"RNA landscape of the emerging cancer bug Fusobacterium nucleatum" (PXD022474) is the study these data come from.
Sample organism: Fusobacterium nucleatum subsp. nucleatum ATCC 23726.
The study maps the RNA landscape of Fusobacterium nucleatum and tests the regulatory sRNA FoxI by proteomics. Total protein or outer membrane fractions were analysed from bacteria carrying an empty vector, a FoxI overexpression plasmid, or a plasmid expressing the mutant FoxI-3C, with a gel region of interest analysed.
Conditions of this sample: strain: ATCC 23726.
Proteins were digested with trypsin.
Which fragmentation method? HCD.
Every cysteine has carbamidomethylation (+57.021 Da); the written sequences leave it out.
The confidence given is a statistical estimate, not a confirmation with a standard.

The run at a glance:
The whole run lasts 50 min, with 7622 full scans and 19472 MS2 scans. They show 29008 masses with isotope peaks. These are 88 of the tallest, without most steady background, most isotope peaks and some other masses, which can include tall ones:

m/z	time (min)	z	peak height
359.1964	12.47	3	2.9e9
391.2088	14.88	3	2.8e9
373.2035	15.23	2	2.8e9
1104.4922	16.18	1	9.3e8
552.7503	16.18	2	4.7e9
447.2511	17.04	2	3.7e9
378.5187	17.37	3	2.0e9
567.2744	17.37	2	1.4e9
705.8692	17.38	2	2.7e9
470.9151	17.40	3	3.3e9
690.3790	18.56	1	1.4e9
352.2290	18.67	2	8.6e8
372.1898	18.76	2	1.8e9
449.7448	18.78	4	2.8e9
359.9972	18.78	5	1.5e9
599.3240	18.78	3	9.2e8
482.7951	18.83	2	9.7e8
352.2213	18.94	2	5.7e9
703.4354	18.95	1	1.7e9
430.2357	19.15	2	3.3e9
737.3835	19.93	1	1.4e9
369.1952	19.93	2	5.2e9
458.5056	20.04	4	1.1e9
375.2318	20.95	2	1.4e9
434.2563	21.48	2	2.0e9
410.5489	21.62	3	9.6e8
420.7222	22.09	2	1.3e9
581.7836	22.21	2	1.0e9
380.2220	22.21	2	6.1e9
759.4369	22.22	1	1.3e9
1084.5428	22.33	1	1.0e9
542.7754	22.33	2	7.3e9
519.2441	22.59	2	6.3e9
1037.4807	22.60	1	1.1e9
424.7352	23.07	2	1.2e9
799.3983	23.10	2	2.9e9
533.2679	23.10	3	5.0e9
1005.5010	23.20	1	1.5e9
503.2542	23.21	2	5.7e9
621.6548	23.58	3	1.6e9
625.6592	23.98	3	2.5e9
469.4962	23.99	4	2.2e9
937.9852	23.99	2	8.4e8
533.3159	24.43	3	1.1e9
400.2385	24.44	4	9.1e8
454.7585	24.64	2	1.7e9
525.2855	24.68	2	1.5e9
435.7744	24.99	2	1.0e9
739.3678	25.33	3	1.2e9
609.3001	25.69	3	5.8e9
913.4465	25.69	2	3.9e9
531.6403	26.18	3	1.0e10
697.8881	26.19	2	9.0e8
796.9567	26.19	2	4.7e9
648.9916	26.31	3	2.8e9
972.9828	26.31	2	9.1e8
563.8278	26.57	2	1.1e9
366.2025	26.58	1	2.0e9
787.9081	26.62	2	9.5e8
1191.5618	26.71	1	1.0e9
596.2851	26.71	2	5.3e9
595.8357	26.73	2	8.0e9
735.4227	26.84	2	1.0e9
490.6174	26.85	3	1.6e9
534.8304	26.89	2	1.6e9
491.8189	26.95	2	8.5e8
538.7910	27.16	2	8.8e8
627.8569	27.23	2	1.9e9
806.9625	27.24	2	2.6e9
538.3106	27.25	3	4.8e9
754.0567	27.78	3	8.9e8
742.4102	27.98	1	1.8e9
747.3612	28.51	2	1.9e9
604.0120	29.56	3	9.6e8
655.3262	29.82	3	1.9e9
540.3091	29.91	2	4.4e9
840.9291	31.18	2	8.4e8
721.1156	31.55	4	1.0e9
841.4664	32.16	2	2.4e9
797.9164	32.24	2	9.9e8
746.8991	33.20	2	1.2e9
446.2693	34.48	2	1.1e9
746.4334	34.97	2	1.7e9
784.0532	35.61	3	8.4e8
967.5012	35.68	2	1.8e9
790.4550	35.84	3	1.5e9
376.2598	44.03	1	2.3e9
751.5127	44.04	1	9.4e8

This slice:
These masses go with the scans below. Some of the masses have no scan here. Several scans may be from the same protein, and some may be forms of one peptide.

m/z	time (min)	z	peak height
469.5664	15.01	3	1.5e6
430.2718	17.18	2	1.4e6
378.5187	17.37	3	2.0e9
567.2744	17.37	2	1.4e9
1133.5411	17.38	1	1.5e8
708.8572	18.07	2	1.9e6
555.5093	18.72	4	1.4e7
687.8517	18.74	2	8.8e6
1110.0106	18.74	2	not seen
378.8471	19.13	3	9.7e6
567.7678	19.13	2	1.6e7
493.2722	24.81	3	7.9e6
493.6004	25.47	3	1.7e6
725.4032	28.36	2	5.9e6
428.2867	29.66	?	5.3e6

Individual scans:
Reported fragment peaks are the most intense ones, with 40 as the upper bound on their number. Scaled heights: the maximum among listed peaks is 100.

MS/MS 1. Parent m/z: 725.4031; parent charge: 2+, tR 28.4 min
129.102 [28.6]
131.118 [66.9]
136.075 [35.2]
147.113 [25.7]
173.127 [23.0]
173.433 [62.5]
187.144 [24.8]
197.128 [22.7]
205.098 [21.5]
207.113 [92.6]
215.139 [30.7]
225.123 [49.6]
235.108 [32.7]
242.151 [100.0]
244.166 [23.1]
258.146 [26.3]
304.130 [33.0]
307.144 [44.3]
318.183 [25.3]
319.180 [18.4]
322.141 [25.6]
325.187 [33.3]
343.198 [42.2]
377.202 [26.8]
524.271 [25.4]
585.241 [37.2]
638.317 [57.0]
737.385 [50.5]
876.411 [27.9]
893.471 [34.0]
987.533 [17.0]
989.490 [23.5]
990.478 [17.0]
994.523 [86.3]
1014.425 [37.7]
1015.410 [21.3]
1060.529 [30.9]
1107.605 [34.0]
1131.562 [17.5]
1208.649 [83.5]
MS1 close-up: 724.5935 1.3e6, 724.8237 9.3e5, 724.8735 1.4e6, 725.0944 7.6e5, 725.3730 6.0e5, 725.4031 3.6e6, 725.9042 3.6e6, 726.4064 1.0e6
Peptide: LQTLTK(fo)VNFTEK - probable
Protein: Major outer membrane protein (HMPREF0397_1003, D5RCR8)
Assignments:
* 129.102 = y1-H2O
* 147.113 = y1
* 187.144 = int(TL-CO)
* 197.128 = int(TL-H2O)
* 215.139 = int(TL)
* 225.123 = b2-NH3
* 242.151 = b2
* 258.146 = y2-H2O
* 325.187 = b3-H2O
* 343.198 = b3
* 377.202 = y3
* 524.271 = y4
* 638.317 = y5
* 737.385 = y6
* 893.471 = y7
* 994.523 = y8
* 1107.605 = y9
* 1208.649 = y10

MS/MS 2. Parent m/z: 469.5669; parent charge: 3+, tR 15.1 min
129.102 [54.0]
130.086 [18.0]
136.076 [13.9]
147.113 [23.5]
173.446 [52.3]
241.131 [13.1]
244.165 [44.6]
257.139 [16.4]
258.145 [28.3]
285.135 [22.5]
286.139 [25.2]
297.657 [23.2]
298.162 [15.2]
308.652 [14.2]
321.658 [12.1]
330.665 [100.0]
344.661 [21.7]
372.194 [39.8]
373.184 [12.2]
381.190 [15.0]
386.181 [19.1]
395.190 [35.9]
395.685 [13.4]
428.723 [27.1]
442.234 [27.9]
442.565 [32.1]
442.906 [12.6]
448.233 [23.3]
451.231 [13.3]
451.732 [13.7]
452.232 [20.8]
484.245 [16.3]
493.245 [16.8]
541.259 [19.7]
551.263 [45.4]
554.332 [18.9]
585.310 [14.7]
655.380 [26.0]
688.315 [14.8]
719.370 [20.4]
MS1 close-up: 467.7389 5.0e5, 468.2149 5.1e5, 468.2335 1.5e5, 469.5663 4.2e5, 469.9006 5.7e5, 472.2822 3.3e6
Peptide: no reliable match

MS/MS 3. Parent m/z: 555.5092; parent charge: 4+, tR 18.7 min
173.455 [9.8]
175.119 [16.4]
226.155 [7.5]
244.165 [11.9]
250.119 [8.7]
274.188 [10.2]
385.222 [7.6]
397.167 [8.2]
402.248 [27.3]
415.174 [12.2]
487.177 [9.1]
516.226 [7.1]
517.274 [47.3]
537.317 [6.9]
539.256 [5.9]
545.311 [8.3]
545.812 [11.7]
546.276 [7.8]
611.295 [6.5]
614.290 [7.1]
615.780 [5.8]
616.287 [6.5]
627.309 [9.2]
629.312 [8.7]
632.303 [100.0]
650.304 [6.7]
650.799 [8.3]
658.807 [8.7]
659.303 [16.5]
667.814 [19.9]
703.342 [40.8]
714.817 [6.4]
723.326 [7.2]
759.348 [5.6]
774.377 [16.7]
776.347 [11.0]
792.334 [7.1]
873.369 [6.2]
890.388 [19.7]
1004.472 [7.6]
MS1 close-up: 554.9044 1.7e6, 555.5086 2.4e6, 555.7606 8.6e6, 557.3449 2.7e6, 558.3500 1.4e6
Peptide: NYHTLM(ox)NPKDSQAADDQVR - secure
Protein: Major outer membrane protein (HMPREF0397_1003, D5RCR8)
Assignments:
* 175.119 = y1
* 226.155 = int(PK)
* 250.119 = a2
* 274.188 = y2
* 385.222 = y3-NH3
* 397.167 = b3-H2O
* 402.248 = y3
* 415.174 = b3
* 516.226 = b4
* 517.274 = y4
* 611.295 = b5-H2O
* 614.290 = y5-H2O
* 615.780 = b10²⁺
* 616.287 = b10²⁺+i
* 627.309 = int(PKDSQA)
* 629.312 = b5
* 632.303 = y5
* 650.304 = b11-H2O²⁺
* 650.799 = b11-H2O²⁺+i
* 659.303 = b11²⁺
* 703.342 = y6
* 714.817 = b12-NH3²⁺
* 723.326 = b12²⁺
* 774.377 = y7
* 776.347 = b6
* 873.369 = b7-NH3
* 890.388 = b7

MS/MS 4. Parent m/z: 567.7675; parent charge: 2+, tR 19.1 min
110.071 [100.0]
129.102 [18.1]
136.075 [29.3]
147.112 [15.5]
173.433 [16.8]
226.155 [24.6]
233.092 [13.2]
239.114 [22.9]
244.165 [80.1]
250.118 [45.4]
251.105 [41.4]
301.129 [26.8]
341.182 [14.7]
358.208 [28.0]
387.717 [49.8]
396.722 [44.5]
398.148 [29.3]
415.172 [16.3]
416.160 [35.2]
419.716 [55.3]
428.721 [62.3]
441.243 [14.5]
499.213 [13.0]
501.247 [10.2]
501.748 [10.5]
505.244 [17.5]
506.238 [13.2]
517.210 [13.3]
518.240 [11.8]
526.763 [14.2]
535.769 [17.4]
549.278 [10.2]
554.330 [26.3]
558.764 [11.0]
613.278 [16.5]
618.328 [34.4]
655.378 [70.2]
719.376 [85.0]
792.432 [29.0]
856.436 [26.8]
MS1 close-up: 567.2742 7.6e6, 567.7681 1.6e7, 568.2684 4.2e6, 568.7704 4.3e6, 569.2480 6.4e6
Peptide: N(deam)YHTLM(ox)NPK - secure
Protein: Major outer membrane protein (HMPREF0397_1003, D5RCR8)
Assignments:
* 110.071 = immonium H
* 129.102 = y1-H2O
* 136.075 = immonium Y
* 147.112 = y1
* 226.155 = y2-H2O
* 239.114 = int(HT)
* 244.165 = y2
* 251.105 = a2
* 301.129 = int(YH)
* 341.182 = y3-NH3
* 358.208 = y3
* 396.722 = y7-CH4SO²⁺
* 398.148 = b3-H2O
* 416.160 = b3
* 419.716 = y7-H2O²⁺
* 428.721 = y7²⁺
* 441.243 = y4-CH4SO
* 501.247 = y8-H2O²⁺
* 501.748 = y8-H2O²⁺+i
* 505.244 = y4
* 517.210 = b4
* 535.769 = prec-CH4SO²⁺
* 554.330 = y5-CH4SO
* 558.764 = prec-H2O²⁺
* 618.328 = y5
* 655.378 = y6-CH4SO
* 719.376 = y6
* 792.432 = y7-CH4SO
* 856.436 = y7

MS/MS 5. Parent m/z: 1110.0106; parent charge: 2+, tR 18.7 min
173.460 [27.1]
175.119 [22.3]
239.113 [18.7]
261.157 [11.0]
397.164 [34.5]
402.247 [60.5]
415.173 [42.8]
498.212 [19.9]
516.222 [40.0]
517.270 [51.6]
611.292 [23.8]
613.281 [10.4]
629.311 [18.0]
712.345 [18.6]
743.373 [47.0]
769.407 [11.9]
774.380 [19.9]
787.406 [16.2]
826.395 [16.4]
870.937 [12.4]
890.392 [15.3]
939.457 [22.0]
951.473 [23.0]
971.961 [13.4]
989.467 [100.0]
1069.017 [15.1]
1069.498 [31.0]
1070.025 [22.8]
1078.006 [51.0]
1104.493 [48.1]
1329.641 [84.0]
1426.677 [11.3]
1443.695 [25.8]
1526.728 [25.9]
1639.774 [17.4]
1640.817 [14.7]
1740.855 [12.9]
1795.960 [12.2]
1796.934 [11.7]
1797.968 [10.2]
The same neutral mass as scan 3, at another charge and at about the same time. The peaks in common include scan 3's b3, b4, b5, b7, y1, y3, y4 and y7.
Peptide: NYHTLM(ox)NPKDSQAADDQVR - secure
Protein: Major outer membrane protein (HMPREF0397_1003, D5RCR8)
Assignments:
* 175.119 = y1
* 239.113 = int(HT)
* 397.164 = b3-H2O
* 402.247 = y3
* 415.173 = b3
* 498.212 = b4-H2O
* 516.222 = b4
* 517.270 = y4
* 611.292 = b5-H2O
* 629.311 = b5
* 712.345 = b6-CH4SO
* 774.380 = y7
* 890.392 = b7
* 989.467 = y9
* 1104.493 = y10
* 1329.641 = y12
* 1443.695 = y13
* 1526.728 = y14-CH4SO
* 1740.855 = y16-CH4SO

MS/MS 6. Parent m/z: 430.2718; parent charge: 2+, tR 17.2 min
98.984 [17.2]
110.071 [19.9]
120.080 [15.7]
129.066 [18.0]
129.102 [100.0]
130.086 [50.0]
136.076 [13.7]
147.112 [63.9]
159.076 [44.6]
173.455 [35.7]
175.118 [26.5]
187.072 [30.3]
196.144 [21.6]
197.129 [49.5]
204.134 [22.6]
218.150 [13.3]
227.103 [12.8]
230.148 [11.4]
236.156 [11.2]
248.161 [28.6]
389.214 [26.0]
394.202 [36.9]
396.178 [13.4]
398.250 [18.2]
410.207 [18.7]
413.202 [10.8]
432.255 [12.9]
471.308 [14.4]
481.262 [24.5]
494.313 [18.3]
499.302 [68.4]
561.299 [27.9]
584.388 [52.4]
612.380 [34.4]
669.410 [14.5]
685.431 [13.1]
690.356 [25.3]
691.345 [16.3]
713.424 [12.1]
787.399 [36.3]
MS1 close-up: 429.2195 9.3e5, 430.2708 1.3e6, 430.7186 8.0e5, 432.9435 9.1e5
Peptide: RLQTLTK - probable
Protein: Major outer membrane protein (HMPREF0397_1003, D5RCR8)
Assignments:
* 129.102 = y1-H2O
* 130.086 = y1-NH3
* 147.112 = y1
* 230.148 = y2-H2O
* 248.161 = y2
* 398.250 = b3
* 499.302 = b4
* 584.388 = a5
* 612.380 = b5
* 685.431 = y6-H2O
* 713.424 = b6

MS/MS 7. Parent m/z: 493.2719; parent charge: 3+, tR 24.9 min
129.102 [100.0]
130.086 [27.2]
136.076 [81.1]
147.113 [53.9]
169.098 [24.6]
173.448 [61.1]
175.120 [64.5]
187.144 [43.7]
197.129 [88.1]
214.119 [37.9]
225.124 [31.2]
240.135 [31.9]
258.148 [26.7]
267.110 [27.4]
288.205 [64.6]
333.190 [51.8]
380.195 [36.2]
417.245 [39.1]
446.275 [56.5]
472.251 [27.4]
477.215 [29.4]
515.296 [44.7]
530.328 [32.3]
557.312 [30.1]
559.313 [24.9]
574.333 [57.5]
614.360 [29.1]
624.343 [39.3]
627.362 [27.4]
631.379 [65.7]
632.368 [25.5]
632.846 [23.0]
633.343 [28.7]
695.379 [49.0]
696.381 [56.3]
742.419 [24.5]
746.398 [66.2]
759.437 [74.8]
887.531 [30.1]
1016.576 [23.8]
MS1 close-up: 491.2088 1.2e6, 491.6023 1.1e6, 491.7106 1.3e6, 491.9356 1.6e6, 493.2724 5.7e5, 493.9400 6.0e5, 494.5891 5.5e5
Peptide: VNFTEKQTLEIR - secure
Protein: Major outer membrane protein (HMPREF0397_1003, D5RCR8)
Assignments:
* 175.120 = y1
* 214.119 = b2
* 288.205 = y2
* 333.190 = a3
* 417.245 = y3
* 530.328 = y4
* 559.313 = y9²⁺
* 614.360 = y5-NH3
* 624.343 = y10-NH3²⁺
* 631.379 = y5
* 632.846 = y10²⁺
* 633.343 = y10²⁺+i
* 742.419 = y6-NH3
* 759.437 = y6
* 887.531 = y7
* 1016.576 = y8

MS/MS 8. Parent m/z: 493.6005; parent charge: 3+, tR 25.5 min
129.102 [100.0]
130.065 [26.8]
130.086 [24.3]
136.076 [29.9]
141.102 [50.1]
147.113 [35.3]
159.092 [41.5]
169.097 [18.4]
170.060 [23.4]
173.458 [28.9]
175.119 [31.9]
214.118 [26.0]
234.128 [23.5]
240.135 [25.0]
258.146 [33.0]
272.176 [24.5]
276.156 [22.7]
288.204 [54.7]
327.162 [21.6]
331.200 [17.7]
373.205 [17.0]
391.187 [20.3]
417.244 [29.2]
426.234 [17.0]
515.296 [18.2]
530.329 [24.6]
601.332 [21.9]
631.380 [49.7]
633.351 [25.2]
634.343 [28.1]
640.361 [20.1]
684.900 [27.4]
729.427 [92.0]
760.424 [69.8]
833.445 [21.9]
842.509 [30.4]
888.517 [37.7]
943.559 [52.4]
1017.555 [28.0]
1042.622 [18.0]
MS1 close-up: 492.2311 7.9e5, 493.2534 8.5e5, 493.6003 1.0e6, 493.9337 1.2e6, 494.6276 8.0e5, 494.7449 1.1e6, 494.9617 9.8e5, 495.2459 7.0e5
Compared with scan 7, the neutral mass is about 0.99 Da heavier. The peaks in common include scan 7's b2, y1, y2, y3, y4 and y5. Moved by the same mass, divided by the ion's charge: that scan's y6 to 760.424, y7 to 888.517, y8 to 1017.555, y10²⁺ to 633.351.
Peptide: VNFTEKQ(deam)TLEIR - secure
Protein: Major outer membrane protein (HMPREF0397_1003, D5RCR8)
Assignments:
* 175.119 = y1
* 214.118 = b2
* 288.204 = y2
* 417.244 = y3
* 530.329 = y4
* 631.380 = y5
* 633.351 = y10²⁺
* 760.424 = y6
* 888.517 = y7
* 1017.555 = y8

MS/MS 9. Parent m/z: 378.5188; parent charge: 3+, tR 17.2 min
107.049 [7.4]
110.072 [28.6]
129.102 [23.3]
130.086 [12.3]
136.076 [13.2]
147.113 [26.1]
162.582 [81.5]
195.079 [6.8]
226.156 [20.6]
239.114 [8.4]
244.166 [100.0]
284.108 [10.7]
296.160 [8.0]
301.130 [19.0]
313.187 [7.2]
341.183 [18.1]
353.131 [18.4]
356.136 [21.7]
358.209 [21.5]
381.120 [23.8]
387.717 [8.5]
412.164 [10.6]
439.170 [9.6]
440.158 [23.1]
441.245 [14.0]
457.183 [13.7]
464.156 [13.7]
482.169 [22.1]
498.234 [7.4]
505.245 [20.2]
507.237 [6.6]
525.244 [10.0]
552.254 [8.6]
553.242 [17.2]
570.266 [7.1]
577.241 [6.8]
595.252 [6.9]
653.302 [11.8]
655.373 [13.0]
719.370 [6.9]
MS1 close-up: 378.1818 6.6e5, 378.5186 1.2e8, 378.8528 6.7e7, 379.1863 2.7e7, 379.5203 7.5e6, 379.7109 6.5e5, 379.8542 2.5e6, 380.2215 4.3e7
Relative to scan 4, this peptide measures about 0.99 Da lighter. Recurring here: scan 4's y1, y2, y3, y4 and y6.
Peptide: NYHTLM(ox)NPK - secure
Protein: Major outer membrane protein (HMPREF0397_1003, D5RCR8)
Assignments:
* 110.072 = immonium H
* 129.102 = y1-H2O
* 130.086 = y1-NH3
* 136.076 = immonium Y
* 147.113 = y1
* 226.156 = y2-H2O
* 244.166 = y2
* 341.183 = y3-NH3
* 358.209 = y3
* 441.245 = y4-CH4SO
* 505.245 = y4
* 655.373 = y6-CH4SO
* 719.370 = y6

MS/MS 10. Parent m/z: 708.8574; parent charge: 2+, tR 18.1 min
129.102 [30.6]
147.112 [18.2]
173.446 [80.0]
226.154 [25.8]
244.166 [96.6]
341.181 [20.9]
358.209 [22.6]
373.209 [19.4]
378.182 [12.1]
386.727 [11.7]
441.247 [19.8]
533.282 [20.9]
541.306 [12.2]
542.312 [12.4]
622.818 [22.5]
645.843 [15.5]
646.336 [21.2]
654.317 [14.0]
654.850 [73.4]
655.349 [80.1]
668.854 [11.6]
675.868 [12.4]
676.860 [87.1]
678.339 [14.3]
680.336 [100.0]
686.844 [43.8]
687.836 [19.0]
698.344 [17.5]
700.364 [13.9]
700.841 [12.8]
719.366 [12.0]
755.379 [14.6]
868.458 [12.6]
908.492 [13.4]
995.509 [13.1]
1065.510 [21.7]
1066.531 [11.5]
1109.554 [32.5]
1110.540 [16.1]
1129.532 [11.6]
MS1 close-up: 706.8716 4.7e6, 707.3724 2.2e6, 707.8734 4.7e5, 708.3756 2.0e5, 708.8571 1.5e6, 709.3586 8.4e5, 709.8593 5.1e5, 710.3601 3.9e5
Peptide: no peptide assigned

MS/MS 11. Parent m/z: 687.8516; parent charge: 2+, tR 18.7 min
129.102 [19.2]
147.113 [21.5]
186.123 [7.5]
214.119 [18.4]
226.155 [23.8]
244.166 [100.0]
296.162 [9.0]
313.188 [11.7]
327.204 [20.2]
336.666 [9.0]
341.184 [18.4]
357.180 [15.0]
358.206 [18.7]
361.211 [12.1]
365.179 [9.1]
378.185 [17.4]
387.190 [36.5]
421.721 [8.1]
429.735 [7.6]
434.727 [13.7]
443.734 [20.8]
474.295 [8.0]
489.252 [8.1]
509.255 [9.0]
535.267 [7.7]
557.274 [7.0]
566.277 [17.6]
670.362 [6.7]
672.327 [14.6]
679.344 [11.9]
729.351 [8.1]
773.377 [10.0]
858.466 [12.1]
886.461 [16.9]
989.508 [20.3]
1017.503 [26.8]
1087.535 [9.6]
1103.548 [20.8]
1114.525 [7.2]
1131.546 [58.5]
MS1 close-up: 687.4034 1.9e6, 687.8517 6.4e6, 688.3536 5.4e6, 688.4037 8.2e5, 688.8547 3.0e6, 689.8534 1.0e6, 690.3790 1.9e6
Peptide: TRNYHTLMNPK - secure
Protein: Major outer membrane protein (HMPREF0397_1003, D5RCR8)
Assignments:
* 129.102 = y1-H2O
* 147.113 = y1
* 226.155 = y2-H2O
* 244.166 = y2
* 336.666 = b5²⁺
* 341.184 = y3-NH3
* 378.185 = b6-H2O²⁺
* 387.190 = b6²⁺
* 434.727 = b7-H2O²⁺
* 443.734 = b7²⁺
* 489.252 = y4
* 509.255 = b8²⁺
* 535.267 = b4
* 557.274 = b9-H2O²⁺
* 566.277 = b9²⁺
* 672.327 = b5
* 679.344 = prec-NH3²⁺
* 773.377 = b6
* 858.466 = a7
* 886.461 = b7
* 989.508 = a8
* 1017.503 = b8
* 1103.548 = a9
* 1114.525 = b9-NH3
* 1131.546 = b9

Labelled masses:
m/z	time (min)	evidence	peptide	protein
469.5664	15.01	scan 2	unknown	-
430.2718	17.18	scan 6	RLQTLTK	Major outer membrane protein (D5RCR8)
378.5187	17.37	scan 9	NYHTLM(ox)NPK	Major outer membrane protein (D5RCR8)
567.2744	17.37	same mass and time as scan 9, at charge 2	NYHTLM(ox)NPK	Major outer membrane protein (D5RCR8)
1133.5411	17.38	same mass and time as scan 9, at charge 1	NYHTLM(ox)NPK	Major outer membrane protein (D5RCR8)
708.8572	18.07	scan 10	unknown	-
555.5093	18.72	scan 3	NYHTLM(ox)NPKDSQAADDQVR	Major outer membrane protein (D5RCR8)
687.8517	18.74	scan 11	TRNYHTLMNPK	Major outer membrane protein (D5RCR8)
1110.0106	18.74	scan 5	NYHTLM(ox)NPKDSQAADDQVR	Major outer membrane protein (D5RCR8)
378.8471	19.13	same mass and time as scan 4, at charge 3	N(deam)YHTLM(ox)NPK	Major outer membrane protein (D5RCR8)
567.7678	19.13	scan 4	N(deam)YHTLM(ox)NPK	Major outer membrane protein (D5RCR8)
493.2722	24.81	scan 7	VNFTEKQTLEIR	Major outer membrane protein (D5RCR8)
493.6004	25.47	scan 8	VNFTEKQ(deam)TLEIR	Major outer membrane protein (D5RCR8)
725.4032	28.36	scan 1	LQTLTK(fo)VNFTEK	Major outer membrane protein (D5RCR8)
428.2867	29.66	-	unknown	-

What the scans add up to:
- Scans 1, 3, 4, 5, 6, 7, 8, 9 and 11: 6 peptides of Major outer membrane protein (HMPREF0397_1003, D5RCR8). These scans cover residues 93-132 of its 368 residues.